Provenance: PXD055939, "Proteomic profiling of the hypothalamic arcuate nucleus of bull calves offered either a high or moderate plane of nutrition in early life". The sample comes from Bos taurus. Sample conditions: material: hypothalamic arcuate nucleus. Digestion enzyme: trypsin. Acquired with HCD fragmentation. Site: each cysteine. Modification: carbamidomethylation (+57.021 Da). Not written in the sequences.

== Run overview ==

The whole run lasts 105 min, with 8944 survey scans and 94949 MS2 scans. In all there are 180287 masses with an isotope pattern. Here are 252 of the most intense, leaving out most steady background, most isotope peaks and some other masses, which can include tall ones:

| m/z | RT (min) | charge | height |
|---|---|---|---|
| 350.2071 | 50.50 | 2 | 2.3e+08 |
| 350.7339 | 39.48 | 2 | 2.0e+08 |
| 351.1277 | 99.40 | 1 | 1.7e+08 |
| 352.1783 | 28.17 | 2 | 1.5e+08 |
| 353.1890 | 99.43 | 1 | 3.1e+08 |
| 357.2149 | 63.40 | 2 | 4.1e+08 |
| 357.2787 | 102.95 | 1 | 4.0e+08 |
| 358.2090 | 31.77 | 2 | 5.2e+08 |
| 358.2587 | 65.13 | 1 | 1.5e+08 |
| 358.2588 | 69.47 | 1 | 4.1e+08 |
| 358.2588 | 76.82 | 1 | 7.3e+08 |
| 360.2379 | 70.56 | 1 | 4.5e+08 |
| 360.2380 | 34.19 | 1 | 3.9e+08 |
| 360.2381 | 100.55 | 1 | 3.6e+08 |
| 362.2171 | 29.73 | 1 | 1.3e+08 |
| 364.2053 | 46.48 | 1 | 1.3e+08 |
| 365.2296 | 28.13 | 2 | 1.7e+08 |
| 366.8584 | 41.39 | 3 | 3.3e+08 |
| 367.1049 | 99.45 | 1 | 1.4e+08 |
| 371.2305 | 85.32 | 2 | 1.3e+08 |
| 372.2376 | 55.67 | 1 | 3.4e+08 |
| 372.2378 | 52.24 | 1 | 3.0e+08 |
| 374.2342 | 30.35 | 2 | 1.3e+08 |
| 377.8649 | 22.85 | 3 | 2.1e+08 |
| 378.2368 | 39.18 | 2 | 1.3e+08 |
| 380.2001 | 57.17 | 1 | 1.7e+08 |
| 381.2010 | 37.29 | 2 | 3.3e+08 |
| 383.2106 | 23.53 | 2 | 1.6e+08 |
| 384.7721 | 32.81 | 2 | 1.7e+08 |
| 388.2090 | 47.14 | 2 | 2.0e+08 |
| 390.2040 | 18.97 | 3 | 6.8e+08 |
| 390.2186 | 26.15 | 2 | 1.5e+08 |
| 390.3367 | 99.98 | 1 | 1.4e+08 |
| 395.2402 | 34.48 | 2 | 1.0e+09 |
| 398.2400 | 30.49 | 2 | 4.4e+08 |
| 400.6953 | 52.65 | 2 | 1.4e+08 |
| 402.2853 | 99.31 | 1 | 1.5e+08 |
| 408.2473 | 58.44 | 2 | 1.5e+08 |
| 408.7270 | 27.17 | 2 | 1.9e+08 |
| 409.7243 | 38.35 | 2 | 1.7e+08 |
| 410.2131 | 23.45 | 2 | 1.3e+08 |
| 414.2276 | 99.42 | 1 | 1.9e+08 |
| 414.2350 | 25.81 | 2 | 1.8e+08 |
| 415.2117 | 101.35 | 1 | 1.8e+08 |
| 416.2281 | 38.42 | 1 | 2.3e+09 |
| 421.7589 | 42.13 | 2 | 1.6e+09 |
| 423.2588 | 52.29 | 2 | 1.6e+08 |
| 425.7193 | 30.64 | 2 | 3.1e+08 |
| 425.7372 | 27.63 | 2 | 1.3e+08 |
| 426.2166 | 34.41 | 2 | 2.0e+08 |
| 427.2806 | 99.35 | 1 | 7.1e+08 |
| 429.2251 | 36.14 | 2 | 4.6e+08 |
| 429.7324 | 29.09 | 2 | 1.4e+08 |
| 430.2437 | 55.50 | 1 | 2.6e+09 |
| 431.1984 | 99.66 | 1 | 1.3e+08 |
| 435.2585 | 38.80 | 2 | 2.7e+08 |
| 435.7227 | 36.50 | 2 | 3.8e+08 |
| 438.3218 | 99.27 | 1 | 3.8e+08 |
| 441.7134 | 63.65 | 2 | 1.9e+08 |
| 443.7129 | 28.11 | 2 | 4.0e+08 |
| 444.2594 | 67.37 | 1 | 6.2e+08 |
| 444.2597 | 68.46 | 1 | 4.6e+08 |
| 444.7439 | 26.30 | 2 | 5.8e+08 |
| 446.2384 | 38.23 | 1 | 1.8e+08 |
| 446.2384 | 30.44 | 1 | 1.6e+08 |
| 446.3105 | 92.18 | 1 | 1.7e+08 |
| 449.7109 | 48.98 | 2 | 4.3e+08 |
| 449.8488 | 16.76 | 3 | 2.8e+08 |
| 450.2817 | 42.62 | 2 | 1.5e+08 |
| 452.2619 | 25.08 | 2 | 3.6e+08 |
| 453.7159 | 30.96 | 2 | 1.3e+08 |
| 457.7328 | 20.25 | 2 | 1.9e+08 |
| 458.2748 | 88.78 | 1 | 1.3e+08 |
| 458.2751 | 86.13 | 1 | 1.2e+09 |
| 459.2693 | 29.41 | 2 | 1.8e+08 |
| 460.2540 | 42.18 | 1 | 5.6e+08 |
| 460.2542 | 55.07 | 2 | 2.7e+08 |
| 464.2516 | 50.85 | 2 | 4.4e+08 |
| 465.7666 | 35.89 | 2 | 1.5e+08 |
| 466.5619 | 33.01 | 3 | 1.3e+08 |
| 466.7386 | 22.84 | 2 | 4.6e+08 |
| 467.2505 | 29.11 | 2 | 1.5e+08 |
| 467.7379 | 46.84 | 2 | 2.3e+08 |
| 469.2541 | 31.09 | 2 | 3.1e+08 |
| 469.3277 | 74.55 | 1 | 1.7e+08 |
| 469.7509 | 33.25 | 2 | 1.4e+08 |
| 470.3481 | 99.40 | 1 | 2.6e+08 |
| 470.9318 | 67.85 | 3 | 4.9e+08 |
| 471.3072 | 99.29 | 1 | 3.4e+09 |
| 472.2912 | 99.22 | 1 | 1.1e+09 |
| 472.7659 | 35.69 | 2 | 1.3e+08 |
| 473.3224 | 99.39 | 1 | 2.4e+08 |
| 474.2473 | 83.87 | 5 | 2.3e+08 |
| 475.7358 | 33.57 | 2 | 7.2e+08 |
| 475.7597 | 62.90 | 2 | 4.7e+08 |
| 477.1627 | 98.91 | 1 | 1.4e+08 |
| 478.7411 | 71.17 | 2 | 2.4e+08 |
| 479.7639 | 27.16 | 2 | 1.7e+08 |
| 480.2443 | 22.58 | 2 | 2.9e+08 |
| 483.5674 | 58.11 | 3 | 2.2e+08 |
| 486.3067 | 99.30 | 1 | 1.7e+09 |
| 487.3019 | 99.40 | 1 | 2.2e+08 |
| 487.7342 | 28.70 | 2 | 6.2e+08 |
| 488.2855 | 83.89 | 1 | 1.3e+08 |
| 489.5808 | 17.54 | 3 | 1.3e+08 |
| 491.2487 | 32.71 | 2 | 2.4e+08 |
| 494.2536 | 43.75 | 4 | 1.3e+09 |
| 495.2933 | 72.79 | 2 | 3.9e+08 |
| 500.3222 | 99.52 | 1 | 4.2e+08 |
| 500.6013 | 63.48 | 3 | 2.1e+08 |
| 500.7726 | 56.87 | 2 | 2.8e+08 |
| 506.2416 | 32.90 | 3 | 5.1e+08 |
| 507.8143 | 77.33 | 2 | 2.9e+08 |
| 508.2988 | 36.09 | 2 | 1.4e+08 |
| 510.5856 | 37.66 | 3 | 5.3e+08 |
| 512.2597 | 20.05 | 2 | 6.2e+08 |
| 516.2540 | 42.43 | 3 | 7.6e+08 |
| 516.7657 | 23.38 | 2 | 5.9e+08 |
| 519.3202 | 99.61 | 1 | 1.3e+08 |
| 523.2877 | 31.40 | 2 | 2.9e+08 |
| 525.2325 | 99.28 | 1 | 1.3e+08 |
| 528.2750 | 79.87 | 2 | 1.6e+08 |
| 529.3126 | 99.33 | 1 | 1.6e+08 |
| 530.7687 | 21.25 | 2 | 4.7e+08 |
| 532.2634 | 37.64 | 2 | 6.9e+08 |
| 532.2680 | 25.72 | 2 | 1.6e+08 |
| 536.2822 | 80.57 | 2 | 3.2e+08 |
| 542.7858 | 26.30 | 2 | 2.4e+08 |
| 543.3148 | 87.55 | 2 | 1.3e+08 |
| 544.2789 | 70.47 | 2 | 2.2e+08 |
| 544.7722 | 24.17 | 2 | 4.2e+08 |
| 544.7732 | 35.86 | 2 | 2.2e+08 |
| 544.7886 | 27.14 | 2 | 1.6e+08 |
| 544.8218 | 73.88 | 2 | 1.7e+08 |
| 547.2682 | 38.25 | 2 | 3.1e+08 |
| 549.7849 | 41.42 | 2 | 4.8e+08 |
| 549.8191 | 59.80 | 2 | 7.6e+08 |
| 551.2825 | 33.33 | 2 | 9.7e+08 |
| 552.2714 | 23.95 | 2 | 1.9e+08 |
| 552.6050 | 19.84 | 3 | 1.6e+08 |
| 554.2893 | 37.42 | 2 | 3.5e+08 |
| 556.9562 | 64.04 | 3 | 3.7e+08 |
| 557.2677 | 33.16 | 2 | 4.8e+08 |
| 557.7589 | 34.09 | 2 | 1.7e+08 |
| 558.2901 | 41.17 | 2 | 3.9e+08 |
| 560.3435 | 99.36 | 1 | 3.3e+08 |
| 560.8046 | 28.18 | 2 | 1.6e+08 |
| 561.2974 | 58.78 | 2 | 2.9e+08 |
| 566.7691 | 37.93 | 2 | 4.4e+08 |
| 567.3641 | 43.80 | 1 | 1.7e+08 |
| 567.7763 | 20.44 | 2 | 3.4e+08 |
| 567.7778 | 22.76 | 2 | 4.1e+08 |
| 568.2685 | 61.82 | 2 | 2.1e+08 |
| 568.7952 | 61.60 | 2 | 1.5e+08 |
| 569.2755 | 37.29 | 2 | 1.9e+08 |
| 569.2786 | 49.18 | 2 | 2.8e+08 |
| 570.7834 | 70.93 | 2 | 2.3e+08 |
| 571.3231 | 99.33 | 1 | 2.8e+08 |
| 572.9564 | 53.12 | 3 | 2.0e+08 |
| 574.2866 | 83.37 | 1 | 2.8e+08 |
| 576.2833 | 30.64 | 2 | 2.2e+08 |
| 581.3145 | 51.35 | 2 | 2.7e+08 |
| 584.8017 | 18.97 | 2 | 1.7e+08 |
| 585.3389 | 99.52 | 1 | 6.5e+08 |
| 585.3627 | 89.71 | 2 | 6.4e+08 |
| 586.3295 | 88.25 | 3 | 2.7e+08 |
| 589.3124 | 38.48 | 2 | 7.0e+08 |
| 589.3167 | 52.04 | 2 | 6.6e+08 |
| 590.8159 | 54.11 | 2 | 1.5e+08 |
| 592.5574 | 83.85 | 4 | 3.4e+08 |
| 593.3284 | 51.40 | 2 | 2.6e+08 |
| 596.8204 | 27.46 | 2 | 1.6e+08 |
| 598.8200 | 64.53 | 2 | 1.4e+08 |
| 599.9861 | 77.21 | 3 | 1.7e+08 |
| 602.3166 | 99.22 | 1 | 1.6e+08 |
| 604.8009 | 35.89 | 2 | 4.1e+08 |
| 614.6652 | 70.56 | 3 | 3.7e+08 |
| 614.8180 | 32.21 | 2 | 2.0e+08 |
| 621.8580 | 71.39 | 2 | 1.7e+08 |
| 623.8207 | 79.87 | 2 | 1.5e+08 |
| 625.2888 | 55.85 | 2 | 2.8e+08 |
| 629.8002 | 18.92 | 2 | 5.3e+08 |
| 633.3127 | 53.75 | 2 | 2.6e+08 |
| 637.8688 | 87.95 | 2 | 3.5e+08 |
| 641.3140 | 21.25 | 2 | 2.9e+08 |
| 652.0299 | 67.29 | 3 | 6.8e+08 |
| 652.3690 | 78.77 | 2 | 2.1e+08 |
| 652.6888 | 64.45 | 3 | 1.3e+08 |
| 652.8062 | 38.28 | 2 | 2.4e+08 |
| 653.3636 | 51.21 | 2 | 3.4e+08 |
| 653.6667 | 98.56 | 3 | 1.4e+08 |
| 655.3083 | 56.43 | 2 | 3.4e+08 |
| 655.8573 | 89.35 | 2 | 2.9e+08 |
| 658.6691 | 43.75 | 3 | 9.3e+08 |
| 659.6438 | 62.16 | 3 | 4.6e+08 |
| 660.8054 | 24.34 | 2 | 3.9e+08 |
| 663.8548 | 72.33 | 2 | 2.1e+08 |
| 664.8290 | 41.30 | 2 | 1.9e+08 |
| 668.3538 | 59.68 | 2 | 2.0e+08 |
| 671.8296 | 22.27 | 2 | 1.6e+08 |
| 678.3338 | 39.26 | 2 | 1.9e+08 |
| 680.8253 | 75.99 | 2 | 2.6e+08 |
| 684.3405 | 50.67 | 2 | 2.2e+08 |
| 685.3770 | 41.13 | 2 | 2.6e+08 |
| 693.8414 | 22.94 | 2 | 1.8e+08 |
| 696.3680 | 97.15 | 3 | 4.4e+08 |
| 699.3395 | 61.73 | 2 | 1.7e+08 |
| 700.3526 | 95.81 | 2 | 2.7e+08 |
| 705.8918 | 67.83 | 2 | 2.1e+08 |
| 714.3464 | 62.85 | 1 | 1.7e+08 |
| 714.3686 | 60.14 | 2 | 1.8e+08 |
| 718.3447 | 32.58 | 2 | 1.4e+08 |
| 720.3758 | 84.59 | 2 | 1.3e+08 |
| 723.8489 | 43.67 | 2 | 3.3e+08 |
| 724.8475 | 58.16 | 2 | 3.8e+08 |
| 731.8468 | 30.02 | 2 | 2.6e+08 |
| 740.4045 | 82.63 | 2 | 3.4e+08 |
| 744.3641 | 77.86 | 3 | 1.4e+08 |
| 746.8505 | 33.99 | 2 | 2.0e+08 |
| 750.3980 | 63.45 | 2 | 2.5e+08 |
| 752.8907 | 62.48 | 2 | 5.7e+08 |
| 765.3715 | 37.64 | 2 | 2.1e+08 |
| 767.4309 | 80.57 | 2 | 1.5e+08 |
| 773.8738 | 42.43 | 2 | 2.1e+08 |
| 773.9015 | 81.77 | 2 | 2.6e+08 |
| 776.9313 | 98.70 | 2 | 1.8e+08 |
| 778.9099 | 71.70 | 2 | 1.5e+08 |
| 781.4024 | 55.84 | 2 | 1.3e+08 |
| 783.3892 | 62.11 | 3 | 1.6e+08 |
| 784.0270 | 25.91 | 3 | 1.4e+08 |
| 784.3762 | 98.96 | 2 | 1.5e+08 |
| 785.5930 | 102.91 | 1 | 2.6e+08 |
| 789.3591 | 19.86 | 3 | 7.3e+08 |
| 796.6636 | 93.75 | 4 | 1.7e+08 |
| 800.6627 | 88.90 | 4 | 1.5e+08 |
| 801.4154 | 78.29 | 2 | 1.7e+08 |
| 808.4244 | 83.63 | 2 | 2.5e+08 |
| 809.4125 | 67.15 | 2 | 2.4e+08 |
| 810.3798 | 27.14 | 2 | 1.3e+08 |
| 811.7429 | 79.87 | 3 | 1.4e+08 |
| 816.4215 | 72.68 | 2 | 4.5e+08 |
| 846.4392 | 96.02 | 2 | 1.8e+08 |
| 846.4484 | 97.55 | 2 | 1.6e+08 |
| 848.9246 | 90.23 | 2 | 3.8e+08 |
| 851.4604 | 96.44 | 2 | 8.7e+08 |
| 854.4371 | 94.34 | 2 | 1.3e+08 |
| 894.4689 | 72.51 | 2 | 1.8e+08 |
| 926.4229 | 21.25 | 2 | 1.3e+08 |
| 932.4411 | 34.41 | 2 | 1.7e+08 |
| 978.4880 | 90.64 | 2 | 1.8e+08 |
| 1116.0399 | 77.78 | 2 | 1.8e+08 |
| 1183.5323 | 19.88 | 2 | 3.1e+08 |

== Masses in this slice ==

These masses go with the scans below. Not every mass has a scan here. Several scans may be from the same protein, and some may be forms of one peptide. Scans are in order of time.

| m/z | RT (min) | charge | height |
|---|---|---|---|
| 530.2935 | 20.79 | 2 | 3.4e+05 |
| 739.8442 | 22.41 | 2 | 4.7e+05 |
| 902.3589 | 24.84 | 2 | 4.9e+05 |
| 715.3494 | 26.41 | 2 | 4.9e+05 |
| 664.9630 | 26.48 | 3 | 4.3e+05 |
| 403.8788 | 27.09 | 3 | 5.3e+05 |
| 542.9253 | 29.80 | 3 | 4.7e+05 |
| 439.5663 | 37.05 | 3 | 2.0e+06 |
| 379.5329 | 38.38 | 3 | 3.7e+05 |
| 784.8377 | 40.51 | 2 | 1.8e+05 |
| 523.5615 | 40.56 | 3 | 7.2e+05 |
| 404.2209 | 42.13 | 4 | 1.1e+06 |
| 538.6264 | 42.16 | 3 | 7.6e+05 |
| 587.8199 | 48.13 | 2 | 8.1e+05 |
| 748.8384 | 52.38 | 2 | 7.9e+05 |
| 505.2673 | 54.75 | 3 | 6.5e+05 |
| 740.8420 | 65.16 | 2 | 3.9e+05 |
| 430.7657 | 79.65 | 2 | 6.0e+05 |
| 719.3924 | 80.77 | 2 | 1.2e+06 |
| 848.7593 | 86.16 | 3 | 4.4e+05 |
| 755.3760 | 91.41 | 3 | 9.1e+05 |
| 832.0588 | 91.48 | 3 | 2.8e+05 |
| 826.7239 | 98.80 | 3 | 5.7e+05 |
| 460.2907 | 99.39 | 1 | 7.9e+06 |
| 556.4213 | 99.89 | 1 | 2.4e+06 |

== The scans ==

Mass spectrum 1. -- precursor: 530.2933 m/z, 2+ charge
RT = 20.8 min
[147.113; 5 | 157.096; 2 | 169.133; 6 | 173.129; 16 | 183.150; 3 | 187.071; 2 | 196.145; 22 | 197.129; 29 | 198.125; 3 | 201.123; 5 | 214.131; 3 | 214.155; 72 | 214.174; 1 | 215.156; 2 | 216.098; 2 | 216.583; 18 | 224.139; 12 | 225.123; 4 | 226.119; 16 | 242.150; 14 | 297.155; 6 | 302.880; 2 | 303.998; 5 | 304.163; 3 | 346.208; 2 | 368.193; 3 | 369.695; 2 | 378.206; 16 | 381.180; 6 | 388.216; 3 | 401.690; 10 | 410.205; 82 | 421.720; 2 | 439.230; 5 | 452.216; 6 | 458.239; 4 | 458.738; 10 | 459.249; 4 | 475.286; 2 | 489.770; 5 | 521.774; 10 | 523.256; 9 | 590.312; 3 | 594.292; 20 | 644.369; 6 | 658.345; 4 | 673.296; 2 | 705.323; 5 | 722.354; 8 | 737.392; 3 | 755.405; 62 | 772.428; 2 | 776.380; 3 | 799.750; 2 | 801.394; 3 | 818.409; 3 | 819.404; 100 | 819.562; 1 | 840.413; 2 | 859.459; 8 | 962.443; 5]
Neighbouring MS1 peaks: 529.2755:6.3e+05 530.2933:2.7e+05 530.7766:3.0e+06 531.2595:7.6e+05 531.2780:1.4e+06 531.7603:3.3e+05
Best candidate: SLSQAQVAQK
Est. probability: 98%
Protein: Nondiscriminating glutamyl-tRNA synthetase EARS2, mitochondrial (EARS2, G3N260)
Peak identities:
ion	m/z
y(1) +K	147.113
y(3) +AQ	346.208
y(6) +AQV	644.369
y(7) +Q	772.428
y(8) +S	859.459
b(2) +SL	201.123
y(7)-17	755.405
y(7)-17^2	378.206
y(8)-17^2	421.720
a(2)	173.129
parent-17^2	521.774
Another precursor seems to contribute: QIPQAAASM[Oxidation]K/2 at m/z 530.78, with b(2) 242.150, y(3) 381.180, y(4) 452.216, y(5) 523.256, y(6) 594.292, y(8) 819.404

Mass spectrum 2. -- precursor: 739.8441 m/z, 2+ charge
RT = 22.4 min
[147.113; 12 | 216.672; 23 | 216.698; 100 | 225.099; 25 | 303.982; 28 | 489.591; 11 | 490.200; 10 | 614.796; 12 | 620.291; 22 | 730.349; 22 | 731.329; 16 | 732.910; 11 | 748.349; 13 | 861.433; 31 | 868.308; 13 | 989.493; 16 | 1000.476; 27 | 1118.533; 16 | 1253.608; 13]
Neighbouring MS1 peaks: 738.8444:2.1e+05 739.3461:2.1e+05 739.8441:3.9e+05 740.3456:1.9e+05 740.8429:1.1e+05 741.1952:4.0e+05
Best candidate: MTQEQLQSEQEK
Est. probability: 99%
Protein: ELKS/RAB6-interacting/CAST family member 1 (ERC1, A0A3Q1NKD1)
Peak identities:
ion	m/z
y(1) +K	147.113
y(5)	620.291
y(6) +Q	748.349
y(7) +L	861.433
y(8) +Q	989.493
y(9) +E	1118.533
b(4)	490.200
y(10)-18^2	614.796

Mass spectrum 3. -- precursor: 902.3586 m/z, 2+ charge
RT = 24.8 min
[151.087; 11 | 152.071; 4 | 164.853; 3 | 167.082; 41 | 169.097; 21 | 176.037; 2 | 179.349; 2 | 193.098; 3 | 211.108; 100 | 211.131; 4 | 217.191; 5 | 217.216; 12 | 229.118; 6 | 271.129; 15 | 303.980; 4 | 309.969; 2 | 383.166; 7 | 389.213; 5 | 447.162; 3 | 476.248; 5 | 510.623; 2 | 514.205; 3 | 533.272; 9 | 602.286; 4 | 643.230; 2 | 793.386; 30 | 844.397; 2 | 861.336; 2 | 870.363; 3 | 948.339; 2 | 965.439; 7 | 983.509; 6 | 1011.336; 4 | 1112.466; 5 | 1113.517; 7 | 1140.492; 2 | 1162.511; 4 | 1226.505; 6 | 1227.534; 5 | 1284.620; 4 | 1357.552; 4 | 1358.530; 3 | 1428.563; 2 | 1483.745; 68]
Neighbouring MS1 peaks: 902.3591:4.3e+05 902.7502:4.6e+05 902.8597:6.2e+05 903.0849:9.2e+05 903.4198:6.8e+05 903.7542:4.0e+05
Best candidate: M[Oxidation]GGGGAMNM[Oxidation]GDPYGSGGQK
Est. probability: 98%
Protein: Splicing factor proline and glutamine rich (SFPQ, E1BQ37)
Peak identities:
ion	m/z
y(4)	389.213
y(5) +S	476.248
y(6) +G	533.272
y(8) +PY	793.386
y(10) +GD	965.439
y(11) +M[Oxidation]	1112.466
y(12) +N	1226.505
y(13) +M	1357.552
y(14) +A	1428.563
b(6)	447.162
b(11)	1011.336
y(12)-64	1162.511
b(6)-64	383.166
b(7)-64	514.205
parent-64^2	870.363

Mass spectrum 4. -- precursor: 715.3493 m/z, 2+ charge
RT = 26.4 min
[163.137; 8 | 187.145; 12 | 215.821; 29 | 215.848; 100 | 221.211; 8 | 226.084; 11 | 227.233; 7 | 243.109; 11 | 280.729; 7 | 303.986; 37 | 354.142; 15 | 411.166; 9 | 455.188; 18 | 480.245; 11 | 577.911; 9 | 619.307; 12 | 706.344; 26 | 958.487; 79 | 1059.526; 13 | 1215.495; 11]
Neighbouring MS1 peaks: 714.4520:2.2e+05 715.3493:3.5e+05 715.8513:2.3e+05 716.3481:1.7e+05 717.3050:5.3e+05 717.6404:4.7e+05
Best candidate: QNQTPELGEASQK
Est. probability: 90%
Protein: Transport and Golgi organization protein 1 homolog (MIA3, Q0VC16)
Peak identities:
ion	m/z
y(6)	619.307
y(9) +PEL	958.487
y(10) +T	1059.526
b(2) +QN	243.109
b(2)-17	226.084
b(3)-17	354.142
b(4)-17	455.188
parent-18^2	706.344

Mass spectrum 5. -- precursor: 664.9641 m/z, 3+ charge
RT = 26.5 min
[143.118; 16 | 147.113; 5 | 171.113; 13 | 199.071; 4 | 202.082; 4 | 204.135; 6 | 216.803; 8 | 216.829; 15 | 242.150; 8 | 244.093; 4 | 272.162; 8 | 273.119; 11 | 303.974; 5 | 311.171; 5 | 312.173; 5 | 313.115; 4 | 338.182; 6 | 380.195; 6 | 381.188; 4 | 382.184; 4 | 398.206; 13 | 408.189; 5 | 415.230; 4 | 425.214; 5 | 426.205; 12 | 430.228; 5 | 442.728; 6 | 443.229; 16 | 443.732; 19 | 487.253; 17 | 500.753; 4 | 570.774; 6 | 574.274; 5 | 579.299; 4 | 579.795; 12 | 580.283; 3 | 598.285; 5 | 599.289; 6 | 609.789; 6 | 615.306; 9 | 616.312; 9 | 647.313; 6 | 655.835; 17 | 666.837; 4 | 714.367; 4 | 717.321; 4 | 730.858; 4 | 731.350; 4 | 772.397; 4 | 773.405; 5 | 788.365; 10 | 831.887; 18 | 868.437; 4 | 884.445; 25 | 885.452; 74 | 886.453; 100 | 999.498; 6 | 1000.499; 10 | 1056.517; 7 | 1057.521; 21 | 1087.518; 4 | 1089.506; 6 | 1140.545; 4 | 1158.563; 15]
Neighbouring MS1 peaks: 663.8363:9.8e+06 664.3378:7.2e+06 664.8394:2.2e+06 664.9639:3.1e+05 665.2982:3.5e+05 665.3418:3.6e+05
Best candidate: GGSESDELANGEVGGDRSEK
Est. probability: 90%
Protein: Transport and Golgi organization protein 1 homolog (MIA3, Q0VC16)
Peak identities:
ion	m/z
y(1) +K	147.113
y(11)^2	574.274
y(12)^2 +A	609.789
y(14)^2 +EL	730.858
y(15)^2 +D	788.365
y(16)^2 +S	831.887
b(3) +GGS	202.082
y(5)-18	616.312
b(4)-18	313.115

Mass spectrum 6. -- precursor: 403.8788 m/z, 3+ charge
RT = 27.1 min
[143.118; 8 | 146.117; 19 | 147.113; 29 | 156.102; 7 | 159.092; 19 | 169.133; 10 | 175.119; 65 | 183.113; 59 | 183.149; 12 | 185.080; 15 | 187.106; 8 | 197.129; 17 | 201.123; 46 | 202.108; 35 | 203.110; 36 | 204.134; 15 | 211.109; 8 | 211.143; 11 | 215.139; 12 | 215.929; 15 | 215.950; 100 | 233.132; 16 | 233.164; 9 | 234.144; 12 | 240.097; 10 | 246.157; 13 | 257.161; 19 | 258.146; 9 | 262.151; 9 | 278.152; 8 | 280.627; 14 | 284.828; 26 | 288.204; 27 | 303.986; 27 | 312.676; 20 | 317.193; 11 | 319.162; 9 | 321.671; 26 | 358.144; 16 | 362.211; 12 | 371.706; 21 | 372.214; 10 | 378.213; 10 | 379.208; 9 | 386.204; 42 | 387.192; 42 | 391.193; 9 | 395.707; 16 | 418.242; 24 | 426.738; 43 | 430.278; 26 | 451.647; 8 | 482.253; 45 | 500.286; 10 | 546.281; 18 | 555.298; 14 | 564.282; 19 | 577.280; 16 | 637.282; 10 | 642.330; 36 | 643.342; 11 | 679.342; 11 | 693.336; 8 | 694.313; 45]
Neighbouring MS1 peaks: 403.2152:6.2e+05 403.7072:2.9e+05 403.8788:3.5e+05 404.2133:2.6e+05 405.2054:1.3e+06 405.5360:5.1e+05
Best candidate: EVEPLSHGSVR
Est. probability: 99%
Protein: Tyrosine-protein kinase Mer (MERTK, F1N381)
Peak identities:
ion	m/z
y(1) +R	175.119
y(4) +GSV	418.242
y(5) +H	555.298
y(5)^2	278.152
y(6) +S	642.330
y(6)^2	321.671
y(7)^2 +L	378.213
y(8)^2 +P	426.738
y(8)^3	284.828
y(2)-17	257.161
y(9)-18^2	482.253
b(2)-18	211.109
a(2)	201.123

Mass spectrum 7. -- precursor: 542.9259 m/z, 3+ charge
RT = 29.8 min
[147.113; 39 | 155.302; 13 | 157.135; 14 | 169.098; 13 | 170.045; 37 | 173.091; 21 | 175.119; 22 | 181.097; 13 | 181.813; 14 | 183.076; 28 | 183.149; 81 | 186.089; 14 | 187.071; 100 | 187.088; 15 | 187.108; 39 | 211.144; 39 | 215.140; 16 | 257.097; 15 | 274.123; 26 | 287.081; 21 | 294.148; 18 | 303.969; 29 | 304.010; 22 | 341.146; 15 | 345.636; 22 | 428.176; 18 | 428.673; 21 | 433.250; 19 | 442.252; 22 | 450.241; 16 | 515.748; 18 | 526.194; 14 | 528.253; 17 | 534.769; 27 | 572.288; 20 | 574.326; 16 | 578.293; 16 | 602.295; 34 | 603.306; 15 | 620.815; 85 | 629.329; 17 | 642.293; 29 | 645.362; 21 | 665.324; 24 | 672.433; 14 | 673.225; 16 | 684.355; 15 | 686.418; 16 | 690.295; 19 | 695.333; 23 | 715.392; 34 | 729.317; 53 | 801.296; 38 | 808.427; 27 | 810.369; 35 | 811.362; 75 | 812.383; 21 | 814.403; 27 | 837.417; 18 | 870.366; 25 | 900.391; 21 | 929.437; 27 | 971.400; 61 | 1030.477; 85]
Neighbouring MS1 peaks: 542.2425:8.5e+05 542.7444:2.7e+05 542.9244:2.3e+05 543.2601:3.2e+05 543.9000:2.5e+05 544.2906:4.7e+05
Best candidate: EAGEPITDDSTNLHK
Est. probability: 90%
Protein: FYVE and coiled-coil domain autophagy adaptor 1 (FYCO1, A0AAA9SH98)
Peak identities:
ion	m/z
y(1) +K	147.113
y(7)	814.403
y(8) +D	929.437
y(9) +T	1030.477
y(9)^2	515.748
y(10)^2 +I	572.288
y(11)^2 +P	620.815
b(2)-18	183.076
a(2)	173.091

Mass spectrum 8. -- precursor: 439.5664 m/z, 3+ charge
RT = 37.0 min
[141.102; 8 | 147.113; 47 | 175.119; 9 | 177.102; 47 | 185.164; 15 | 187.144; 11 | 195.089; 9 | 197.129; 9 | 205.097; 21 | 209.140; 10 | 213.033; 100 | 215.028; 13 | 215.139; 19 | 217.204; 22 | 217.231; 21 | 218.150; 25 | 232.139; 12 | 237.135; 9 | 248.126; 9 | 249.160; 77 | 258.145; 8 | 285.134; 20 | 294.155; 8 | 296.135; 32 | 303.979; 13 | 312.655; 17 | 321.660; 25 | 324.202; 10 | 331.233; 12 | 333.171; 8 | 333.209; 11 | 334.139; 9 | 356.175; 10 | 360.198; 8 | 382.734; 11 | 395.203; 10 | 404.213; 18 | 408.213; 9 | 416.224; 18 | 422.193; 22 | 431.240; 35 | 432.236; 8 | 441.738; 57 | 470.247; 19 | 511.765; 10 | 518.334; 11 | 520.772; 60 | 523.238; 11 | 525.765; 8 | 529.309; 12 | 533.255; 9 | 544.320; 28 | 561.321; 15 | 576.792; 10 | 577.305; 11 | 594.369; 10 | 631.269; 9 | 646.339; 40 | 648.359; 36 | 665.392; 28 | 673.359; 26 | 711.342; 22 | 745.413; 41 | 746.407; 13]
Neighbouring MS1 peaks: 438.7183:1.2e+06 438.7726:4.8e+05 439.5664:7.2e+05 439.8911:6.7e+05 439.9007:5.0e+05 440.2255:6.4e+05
Best candidate: YITGHVLEAGEK
Est. probability: 99%
Protein: Actin binding LIM protein family member 2 (ABLIM2, F1N6Q2)
Peak identities:
ion	m/z
y(1) +K	147.113
y(3) +GE	333.171
y(4) +A	404.213
y(5) +E	533.255
y(6) +L	646.339
y(7) +V	745.413
y(8)^2 +H	441.738
y(9)^2 +G	470.247
y(10)^2 +T	520.772
y(11)^2 +I	577.305
y(2)-18	258.145
y(10)-18^2	511.765
b(3)-18	360.198
b(11)-18^2	576.792
a(2)	249.160
int. GHV	294.155
int. TGH	296.135
int. TGHV	395.203
Another precursor seems to contribute: FHHTFSTEIAK/3 at m/z 439.89, with y(2) 218.150, b(2) 285.134, y(3) 331.233, b(3) 422.193, b(4) 523.238, y(5) 561.321, y(6) 648.359

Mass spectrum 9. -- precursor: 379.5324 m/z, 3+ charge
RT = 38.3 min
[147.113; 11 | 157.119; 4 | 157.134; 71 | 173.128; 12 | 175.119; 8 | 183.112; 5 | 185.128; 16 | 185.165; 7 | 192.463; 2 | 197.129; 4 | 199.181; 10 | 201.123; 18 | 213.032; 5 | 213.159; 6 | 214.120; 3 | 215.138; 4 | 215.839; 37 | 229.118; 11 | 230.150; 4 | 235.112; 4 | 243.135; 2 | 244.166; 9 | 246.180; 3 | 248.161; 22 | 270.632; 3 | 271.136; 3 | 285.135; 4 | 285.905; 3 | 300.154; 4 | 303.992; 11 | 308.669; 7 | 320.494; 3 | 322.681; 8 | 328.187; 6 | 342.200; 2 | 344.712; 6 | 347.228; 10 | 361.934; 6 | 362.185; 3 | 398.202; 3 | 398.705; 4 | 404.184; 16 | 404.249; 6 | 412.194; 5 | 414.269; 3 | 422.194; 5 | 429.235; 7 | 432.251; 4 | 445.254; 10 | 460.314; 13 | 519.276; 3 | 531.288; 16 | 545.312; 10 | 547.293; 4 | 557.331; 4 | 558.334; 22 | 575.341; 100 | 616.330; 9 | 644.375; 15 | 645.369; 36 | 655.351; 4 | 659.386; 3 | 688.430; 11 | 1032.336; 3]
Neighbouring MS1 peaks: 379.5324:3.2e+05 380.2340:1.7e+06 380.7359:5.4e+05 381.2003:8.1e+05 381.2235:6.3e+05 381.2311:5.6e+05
Best candidate: HFHVPDTGVK
Est. probability: 90%
Protein: Actin binding LIM protein family member 2 (ABLIM2, F1N6Q2)
Peak identities:
ion	m/z
y(1) +K	147.113
y(2) +V	246.180
y(4) +TG	404.249
y(5) +D	519.276
y(6) +P	616.330
y(6)^2	308.669
b(2) +HF	285.135
b(3) +H	422.194
y(6)-17^2	300.154
b(3)-18	404.184

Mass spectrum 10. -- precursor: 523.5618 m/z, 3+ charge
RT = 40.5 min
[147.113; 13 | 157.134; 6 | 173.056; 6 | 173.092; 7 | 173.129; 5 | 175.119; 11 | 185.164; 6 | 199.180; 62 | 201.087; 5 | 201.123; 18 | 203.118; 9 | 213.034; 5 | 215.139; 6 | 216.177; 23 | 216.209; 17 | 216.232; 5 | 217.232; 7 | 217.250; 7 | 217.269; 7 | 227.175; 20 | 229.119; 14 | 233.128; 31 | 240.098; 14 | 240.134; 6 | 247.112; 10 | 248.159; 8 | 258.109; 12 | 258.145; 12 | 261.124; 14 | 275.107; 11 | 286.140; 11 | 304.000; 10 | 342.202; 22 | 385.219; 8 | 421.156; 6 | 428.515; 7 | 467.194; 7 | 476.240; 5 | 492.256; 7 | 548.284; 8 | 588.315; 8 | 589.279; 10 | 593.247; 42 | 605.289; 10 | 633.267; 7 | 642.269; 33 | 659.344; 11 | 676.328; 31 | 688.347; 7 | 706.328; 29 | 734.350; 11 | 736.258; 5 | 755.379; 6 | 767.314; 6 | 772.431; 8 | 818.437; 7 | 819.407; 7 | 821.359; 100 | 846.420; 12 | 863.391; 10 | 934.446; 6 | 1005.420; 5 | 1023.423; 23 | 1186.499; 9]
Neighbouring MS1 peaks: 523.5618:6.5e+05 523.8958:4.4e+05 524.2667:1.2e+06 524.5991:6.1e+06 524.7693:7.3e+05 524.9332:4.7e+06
Best candidate: DGLPYCEADYHTK
Est. probability: 99%
Protein: Actin binding LIM protein family member 2 (ABLIM2, F1N6Q2)
Peak identities:
ion	m/z
y(1) +K	147.113
y(2) +T	248.159
y(3) +H	385.219
y(4) +Y	548.284
y(6) +AD	734.350
y(7) +E	863.391
y(8) +C	1023.423
y(10)^2 +PY	642.269
y(10)^3	428.515
b(2) +DG	173.056
b(3) +L	286.140
y(8)-18	1005.420
y(10)-18^2	633.267
a(3)	258.145

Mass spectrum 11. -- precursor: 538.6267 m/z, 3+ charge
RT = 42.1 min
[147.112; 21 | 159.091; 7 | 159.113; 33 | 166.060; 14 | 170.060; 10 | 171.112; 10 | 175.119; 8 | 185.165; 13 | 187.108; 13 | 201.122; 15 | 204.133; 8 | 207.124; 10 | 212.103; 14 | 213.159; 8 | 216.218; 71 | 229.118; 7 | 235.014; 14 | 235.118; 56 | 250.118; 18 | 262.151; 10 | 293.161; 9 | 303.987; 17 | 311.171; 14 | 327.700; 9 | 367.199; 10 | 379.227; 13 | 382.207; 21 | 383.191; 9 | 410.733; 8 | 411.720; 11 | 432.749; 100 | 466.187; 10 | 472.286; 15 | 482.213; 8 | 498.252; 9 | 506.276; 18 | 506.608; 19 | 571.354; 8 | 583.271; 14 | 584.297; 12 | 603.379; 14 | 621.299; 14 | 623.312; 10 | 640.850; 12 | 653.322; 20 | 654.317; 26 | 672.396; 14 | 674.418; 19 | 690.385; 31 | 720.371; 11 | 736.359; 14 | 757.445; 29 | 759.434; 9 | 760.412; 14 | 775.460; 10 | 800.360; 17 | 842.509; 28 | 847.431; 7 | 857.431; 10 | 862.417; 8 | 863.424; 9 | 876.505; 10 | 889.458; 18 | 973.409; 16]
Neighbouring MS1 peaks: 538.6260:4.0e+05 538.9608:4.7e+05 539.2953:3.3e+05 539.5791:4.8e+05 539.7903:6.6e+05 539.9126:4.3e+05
Best candidate: PHVLSGEHPSAELIK
Est. probability: 99%
Protein: Transport and Golgi organization protein 1 homolog (MIA3, Q0VC16)
Peak identities:
ion	m/z
y(1) +K	147.112
y(7)	757.445
y(7)^2	379.227
y(11)^2	584.297
y(12)^2 +L	640.850
y(13)^2 +V	690.385
y(14)^3 +H	506.276
b(2) +PH	235.118
b(7)	720.371
b(8) +H	857.431
b(12)^2	621.299
y(8)-18	876.505
a(2)	207.124
y(14)^3 iso1	506.608

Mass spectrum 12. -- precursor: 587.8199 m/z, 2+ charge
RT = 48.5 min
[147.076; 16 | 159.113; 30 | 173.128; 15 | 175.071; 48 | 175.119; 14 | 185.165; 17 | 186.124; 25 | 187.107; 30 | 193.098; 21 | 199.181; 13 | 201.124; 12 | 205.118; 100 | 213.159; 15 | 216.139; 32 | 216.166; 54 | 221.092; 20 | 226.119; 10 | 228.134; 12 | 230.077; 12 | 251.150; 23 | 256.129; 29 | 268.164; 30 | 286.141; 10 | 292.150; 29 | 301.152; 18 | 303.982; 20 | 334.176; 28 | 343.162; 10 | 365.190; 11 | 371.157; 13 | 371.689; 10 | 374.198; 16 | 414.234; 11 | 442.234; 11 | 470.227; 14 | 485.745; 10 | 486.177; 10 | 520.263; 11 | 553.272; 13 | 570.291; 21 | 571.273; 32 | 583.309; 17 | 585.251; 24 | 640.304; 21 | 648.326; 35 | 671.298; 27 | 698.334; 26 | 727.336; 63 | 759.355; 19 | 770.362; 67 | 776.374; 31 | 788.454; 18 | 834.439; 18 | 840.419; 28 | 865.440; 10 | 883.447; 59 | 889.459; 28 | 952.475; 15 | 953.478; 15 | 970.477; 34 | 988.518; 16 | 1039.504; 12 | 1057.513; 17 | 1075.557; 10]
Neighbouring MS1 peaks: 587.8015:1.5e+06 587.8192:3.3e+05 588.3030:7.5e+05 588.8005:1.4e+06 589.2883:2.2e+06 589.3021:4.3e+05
Best candidate: VSVLQGDLSEK
Est. probability: 99%
Protein: ELKS/RAB6-interacting/CAST family member 1 (ERC1, A0A3Q1NKD1)
Peak identities:
ion	m/z
y(7)	776.374
y(8) +L	889.459
y(9) +V	988.518
y(10) +S	1075.557
b(2) +VS	187.107
y(7)-17	759.355
b(3)-18	268.164
a(2)	159.113
Another precursor seems to contribute: GYLISGSSYAR/2 at m/z 587.30, with y(1) 175.119, b(2) 221.092, b(3) 334.176, y(6) 640.304, y(7) 727.336, y(8) 840.419

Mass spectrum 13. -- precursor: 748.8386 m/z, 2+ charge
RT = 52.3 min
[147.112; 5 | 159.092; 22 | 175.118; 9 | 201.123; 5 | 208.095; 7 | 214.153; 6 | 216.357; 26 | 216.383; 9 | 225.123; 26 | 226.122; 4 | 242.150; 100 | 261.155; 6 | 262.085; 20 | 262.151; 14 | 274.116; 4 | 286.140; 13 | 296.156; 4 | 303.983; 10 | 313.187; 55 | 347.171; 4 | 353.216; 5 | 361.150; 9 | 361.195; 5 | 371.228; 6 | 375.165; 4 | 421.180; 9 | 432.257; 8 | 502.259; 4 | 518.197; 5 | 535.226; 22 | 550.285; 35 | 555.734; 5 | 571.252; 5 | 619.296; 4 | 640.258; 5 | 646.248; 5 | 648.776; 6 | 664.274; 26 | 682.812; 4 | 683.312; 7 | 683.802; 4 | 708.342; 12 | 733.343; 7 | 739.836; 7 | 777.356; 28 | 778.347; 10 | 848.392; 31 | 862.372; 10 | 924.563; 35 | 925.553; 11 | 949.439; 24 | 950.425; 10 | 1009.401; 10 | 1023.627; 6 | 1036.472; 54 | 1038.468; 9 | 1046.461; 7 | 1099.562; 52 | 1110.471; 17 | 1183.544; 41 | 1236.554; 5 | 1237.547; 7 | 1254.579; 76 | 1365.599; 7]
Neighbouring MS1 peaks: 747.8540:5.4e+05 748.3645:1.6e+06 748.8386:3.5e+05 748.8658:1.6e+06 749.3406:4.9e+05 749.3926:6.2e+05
Best candidate: ISWTM[Oxidation]ENSDLER
Est. probability: 90%
Protein: Phytanoyl-CoA hydroxylase-interacting protein (PHYHIP, Q0VD34)
Peak identities:
ion	m/z
y(1) +R	175.118
y(5)	619.296
y(6) +N	733.343
y(7) +E	862.372
y(8) +M[Oxidation]	1009.401
y(9) +T	1110.471
y(9)^2	555.734
y(10)^2 +W	648.776
b(2) +IS	201.123
y(9)-64	1046.461
y(10)-17^2	640.258
y(11)-18	1365.599
parent-18^2	739.836
immonium W	159.092

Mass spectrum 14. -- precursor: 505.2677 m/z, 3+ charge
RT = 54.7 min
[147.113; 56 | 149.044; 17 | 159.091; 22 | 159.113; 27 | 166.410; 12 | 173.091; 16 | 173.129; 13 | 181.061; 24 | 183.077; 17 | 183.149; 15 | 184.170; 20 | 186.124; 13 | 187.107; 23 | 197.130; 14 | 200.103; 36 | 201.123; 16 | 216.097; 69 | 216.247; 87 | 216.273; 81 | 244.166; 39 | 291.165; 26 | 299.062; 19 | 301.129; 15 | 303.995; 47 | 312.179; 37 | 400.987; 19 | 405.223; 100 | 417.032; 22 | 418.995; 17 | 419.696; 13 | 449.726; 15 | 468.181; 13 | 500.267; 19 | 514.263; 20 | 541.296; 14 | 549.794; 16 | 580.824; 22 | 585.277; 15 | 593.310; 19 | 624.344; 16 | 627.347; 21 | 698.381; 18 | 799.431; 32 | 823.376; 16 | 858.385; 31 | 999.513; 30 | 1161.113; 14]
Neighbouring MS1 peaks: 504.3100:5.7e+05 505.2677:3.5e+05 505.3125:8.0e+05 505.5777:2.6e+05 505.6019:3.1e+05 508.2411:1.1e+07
Best candidate: SQLSVAETALTEHK
Est. probability: 99%
Protein: FYVE and coiled-coil domain autophagy adaptor 1 (FYCO1, A0AAA9SH98)
Peak identities:
ion	m/z
y(1) +K	147.113
y(4) +TEH	514.263
y(5) +L	627.347
y(6) +A	698.381
y(7) +T	799.431
y(9) +AE	999.513
y(10)^2 +V	549.794
y(11)^2 +S	593.310
b(2) +SQ	216.097

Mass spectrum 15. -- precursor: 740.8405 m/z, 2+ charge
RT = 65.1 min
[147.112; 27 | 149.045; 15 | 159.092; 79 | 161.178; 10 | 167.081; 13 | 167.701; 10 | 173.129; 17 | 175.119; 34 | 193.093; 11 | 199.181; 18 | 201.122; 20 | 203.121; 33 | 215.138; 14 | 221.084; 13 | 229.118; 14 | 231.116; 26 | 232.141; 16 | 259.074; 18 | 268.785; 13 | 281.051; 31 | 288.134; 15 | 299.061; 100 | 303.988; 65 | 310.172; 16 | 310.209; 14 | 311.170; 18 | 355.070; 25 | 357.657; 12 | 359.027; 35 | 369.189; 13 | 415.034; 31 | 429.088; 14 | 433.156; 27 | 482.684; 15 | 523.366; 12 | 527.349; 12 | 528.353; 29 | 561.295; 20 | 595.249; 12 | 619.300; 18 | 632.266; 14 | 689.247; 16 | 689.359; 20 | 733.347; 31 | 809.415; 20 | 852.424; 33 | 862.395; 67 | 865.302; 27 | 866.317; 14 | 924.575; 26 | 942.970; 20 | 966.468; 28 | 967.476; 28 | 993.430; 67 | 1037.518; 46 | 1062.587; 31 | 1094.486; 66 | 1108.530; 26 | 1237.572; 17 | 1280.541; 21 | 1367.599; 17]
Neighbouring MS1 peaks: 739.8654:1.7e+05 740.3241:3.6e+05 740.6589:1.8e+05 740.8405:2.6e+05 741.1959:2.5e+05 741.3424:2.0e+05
Against scan 13, the neutral mass is about 16.00 Da lighter. Recurring here: that scan's b(2), y(1) and y(6). Shifted by that mass: scan 13's y(9) to 1094.486.
Best candidate: ISWTMENSDLER
Est. probability: 99%
Protein: Phytanoyl-CoA hydroxylase-interacting protein (PHYHIP, Q0VD34)
Peak identities:
ion	m/z
y(1) +R	175.119
y(6)	733.347
y(7) +E	862.395
y(8) +M	993.430
y(9) +T	1094.486
y(10) +W	1280.541
y(11) +S	1367.599
b(2) +IS	201.122
b(5) +WTM	619.300
y(10)-17^2	632.266
b(3)-18	369.189
a(2)	173.129
immonium W	159.092

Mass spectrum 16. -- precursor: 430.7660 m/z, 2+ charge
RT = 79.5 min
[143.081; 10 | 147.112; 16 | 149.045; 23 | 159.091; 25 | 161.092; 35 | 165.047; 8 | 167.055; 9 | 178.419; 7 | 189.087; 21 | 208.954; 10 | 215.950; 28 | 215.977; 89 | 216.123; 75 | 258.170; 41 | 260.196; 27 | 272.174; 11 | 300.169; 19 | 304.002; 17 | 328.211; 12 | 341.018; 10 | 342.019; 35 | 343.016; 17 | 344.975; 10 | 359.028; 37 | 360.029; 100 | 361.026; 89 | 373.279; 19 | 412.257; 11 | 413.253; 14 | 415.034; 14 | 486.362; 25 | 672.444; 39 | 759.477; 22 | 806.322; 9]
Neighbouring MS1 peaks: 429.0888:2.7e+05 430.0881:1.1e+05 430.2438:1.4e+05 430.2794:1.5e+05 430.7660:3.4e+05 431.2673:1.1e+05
Best candidate: TSWLILK
Est. probability: 99%
Protein: Actin binding LIM protein family member 2 (ABLIM2, F1N6Q2)
Peak identities:
ion	m/z
y(1) +K	147.112
y(2) +L	260.196
y(3) +I	373.279
y(4) +L	486.362
y(5) +W	672.444
y(6) +S	759.477
b(2) +TS	189.087
y(5)-17^2	328.211
a(2)	161.092
int. WLI	413.253
immonium W	159.091

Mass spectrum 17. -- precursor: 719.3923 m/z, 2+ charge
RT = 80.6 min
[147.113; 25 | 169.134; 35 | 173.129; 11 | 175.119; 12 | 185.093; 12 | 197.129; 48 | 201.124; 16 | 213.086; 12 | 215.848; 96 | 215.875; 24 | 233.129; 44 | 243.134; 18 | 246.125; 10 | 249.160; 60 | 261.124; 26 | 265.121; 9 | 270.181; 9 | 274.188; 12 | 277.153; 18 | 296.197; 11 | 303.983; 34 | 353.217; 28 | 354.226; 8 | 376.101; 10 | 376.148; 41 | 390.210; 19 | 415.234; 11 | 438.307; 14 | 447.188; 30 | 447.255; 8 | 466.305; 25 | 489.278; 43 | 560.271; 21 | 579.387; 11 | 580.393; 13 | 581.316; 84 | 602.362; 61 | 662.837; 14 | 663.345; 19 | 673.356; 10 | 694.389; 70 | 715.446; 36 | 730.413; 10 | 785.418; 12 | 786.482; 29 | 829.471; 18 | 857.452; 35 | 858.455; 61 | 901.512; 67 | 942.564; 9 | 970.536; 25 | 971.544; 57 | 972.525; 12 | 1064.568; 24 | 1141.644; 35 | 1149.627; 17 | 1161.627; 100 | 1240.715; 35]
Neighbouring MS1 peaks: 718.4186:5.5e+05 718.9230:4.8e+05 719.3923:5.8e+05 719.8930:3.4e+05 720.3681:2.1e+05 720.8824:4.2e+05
Best candidate: IYPYDALIVTNR
Est. probability: 99%
Protein: Actin binding LIM protein family member 2 (ABLIM2, F1N6Q2)
Peak identities:
ion	m/z
y(1) +R	175.119
y(3) +TN	390.210
y(4) +V	489.278
y(5) +I	602.362
y(6) +L	715.446
y(7) +A	786.482
y(8) +D	901.512
y(9) +Y	1064.568
y(10) +P	1161.627
y(10)^2	581.316
b(2) +IY	277.153
b(10)	1149.627
a(2)	249.160
int. PYD	376.148
int. PYDA	447.188
int. PYDAL	560.271
int. PYDALI	673.356

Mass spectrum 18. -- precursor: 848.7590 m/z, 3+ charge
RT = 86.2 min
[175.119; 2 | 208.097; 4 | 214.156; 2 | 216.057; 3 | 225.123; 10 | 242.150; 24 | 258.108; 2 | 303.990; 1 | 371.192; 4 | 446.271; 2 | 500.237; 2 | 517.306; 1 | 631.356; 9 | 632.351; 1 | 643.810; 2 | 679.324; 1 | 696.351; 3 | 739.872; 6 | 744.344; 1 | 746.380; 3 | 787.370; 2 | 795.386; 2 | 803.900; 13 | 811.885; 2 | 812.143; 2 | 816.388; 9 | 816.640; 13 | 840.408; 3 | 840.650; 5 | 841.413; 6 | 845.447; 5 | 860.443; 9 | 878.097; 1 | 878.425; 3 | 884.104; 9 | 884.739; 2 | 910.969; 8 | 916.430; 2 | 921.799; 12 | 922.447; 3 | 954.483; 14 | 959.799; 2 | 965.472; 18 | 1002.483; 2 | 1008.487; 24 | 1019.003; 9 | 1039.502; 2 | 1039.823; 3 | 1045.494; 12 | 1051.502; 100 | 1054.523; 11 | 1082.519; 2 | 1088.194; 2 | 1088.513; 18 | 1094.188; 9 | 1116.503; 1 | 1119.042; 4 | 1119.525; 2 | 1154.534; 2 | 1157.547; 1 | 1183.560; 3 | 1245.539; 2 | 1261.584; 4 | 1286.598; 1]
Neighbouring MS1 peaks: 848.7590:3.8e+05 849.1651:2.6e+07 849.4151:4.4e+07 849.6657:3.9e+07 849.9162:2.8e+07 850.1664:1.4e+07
Best candidate: no reliable match

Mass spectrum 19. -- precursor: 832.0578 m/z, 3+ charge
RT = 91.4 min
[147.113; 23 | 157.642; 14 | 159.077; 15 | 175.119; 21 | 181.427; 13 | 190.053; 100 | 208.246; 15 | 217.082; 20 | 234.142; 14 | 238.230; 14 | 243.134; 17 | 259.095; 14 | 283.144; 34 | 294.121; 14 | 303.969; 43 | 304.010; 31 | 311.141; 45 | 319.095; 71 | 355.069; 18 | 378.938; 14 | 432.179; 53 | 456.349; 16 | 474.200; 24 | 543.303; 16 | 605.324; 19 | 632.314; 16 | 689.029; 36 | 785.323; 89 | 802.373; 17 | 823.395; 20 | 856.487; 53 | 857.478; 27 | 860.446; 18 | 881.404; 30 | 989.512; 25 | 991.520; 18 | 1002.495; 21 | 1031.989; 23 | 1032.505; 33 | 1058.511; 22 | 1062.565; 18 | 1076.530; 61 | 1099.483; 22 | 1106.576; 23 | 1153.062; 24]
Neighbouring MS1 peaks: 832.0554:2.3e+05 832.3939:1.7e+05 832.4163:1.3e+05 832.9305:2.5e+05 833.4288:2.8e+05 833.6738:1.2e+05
Best candidate: [Acetyl]-M[Oxidation]ELLSTPHSIEVSNITCDSFR
Est. probability: 90%
Protein: Phytanoyl-CoA hydroxylase-interacting protein (PHYHIP, Q0VD34)
Peak identities:
ion	m/z
y(1) +R	175.119
y(6)	785.323
y(9) +SNI	1099.483
y(18)^2	1031.989
y(20)^2 +EL	1153.062
b(1) +[Acetyl]-M[Oxidation]	190.053
b(2) +E	319.095
b(3) +L	432.179

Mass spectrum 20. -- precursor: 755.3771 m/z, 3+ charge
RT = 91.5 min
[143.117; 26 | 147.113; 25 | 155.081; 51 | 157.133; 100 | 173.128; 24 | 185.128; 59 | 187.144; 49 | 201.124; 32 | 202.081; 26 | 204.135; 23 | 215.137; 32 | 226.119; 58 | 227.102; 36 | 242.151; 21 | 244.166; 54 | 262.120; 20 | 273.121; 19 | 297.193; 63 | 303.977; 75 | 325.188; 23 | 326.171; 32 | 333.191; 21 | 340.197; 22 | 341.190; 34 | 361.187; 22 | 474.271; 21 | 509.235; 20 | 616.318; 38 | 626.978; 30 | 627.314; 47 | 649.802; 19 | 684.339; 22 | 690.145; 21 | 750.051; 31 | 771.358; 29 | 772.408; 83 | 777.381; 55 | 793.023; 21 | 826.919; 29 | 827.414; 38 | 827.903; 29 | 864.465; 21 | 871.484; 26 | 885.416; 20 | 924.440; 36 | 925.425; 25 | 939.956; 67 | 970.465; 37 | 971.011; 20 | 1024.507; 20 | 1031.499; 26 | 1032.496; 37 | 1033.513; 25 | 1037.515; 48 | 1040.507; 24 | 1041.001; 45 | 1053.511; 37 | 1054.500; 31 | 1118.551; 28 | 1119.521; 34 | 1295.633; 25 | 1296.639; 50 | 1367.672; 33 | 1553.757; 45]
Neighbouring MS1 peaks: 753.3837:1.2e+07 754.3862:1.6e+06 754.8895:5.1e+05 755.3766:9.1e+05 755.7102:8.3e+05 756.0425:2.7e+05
Best candidate: LAGGSPEVWAGSVGHTFGYFPK
Est. probability: 99%
Protein: Transport and Golgi organization protein 1 homolog (MIA3, Q0VC16)
Peak identities:
ion	m/z
y(1) +K	147.113
y(2) +P	244.166
y(9)	1053.511
y(12) +GSV	1296.639
y(13) +A	1367.672
y(13)^2	684.339
y(14) +W	1553.757
y(14)^2	777.381
y(15)^2 +V	826.919
y(17)^2 +PE	939.956
y(20)^2 +GGS	1040.507
b(2) +LA	185.128
b(3) +G	242.151
b(17)^2	827.414
y(20)-18^2	1031.499
a(2)	157.133
int. GGS	202.081
int. AGGS	273.121
int. PEV	326.171
y(20)^2 iso1	1041.001

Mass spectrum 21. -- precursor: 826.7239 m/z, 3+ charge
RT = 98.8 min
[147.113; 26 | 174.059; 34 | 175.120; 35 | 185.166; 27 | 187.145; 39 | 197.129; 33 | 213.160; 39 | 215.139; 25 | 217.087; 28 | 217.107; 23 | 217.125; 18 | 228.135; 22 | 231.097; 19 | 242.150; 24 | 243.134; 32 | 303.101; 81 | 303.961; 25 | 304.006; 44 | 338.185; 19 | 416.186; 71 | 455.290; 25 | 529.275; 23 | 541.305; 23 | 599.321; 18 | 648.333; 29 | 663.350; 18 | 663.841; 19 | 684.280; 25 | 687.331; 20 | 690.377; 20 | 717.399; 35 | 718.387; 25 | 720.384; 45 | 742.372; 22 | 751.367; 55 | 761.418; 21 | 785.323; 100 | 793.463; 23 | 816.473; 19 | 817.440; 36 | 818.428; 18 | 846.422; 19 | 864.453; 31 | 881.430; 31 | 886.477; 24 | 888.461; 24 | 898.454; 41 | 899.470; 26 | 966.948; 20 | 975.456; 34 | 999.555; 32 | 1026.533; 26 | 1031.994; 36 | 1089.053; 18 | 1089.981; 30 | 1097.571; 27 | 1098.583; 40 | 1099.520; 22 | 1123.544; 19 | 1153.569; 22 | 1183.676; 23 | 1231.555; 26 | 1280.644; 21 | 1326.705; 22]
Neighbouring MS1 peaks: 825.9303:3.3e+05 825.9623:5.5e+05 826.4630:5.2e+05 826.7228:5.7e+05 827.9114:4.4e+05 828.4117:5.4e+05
Compared with scan 19, the neutral mass is about 16.00 Da lighter. The peaks in common include that scan's y(1), y(6) and y(18)^2. Shifted by that mass: scan 19's b(2) to 303.101, b(3) to 416.186.
Best candidate: [Acetyl]-MELLSTPHSIEVSNITCDSFR
Est. probability: 90%
Protein: Phytanoyl-CoA hydroxylase-interacting protein (PHYHIP, Q0VD34)
Peak identities:
ion	m/z
y(1) +R	175.120
y(5)	684.280
y(6) +T	785.323
y(15)^2	881.430
y(17)^2 +ST	975.456
y(18)^2 +L	1031.994
b(1) +[Acetyl]-M	174.059
b(2) +E	303.101
b(3) +L	416.186
b(4) +L	529.275
b(11)	1280.644
y(17)-17^2	966.948
int. HSI	338.185
int. PHSIEV	663.350

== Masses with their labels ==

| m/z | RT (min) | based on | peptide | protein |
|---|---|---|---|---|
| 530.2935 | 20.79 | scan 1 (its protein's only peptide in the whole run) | SLSQAQVAQK | EARS2 (rests on one peptide) |
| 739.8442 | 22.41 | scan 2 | MTQEQLQSEQEK | ERC1 |
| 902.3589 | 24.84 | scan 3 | M[Oxidation]GGGGAMNM[Oxidation]GDPYGSGGQK | SFPQ |
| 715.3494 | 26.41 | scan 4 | QNQTPELGEASQK | MIA3 |
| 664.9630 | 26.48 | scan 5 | GGSESDELANGEVGGDRSEK | MIA3 |
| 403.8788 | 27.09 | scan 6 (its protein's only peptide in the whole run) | EVEPLSHGSVR | MERTK (rests on one peptide) |
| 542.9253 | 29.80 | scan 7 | EAGEPITDDSTNLHK | FYCO1 |
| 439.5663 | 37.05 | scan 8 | YITGHVLEAGEK | ABLIM2 |
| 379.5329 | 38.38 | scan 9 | HFHVPDTGVK | ABLIM2 |
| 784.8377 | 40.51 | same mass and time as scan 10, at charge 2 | DGLPYCEADYHTK | ABLIM2 |
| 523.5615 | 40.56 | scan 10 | DGLPYCEADYHTK | ABLIM2 |
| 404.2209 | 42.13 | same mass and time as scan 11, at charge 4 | PHVLSGEHPSAELIK | MIA3 |
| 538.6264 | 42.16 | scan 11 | PHVLSGEHPSAELIK | MIA3 |
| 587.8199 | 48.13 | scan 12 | VSVLQGDLSEK | ERC1 |
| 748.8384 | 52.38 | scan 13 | ISWTM[Oxidation]ENSDLER | PHYHIP |
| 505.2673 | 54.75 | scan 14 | SQLSVAETALTEHK | FYCO1 |
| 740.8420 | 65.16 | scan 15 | ISWTMENSDLER | PHYHIP |
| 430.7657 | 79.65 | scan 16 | TSWLILK | ABLIM2 |
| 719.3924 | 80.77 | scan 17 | IYPYDALIVTNR | ABLIM2 |
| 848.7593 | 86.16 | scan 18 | not assigned | - |
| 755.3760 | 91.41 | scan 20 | LAGGSPEVWAGSVGHTFGYFPK | MIA3 |
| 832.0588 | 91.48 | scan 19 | [Acetyl]-M[Oxidation]ELLSTPHSIEVSNITCDSFR | PHYHIP |
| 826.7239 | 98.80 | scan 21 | [Acetyl]-MELLSTPHSIEVSNITCDSFR | PHYHIP |
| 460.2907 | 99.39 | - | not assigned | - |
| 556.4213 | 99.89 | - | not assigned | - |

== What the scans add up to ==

- Scans 2 and 12: 2 peptides of ELKS/RAB6-interacting/CAST family member 1 (ERC1, A0A3Q1NKD1). These scans cover residues 661-671 and 1071-1082 of its 1120 residues.
- Scans 4, 5, 11 and 20: 4 peptides of Transport and Golgi organization protein 1 homolog (MIA3, Q0VC16). These scans cover residues 78-99, 605-619, 832-844 and 1424-1443 of its 1905 residues.
- Scans 7 and 14: 2 peptides of FYVE and coiled-coil domain autophagy adaptor 1 (FYCO1, A0AAA9SH98). These scans cover residues 30-44 and 791-804 of its 1454 residues.
- Scans 8, 9, 10, 16 and 17: 5 peptides of Actin binding LIM protein family member 2 (ABLIM2, F1N6Q2). These scans cover residues 195-207, 218-229, 452-461, 535-541 and 622-633 of its 685 residues.
- Scans 13, 15, 19 and 21: 2 peptides of Phytanoyl-CoA hydroxylase-interacting protein (PHYHIP, Q0VD34). These scans cover residues 1-33 of its 330 residues.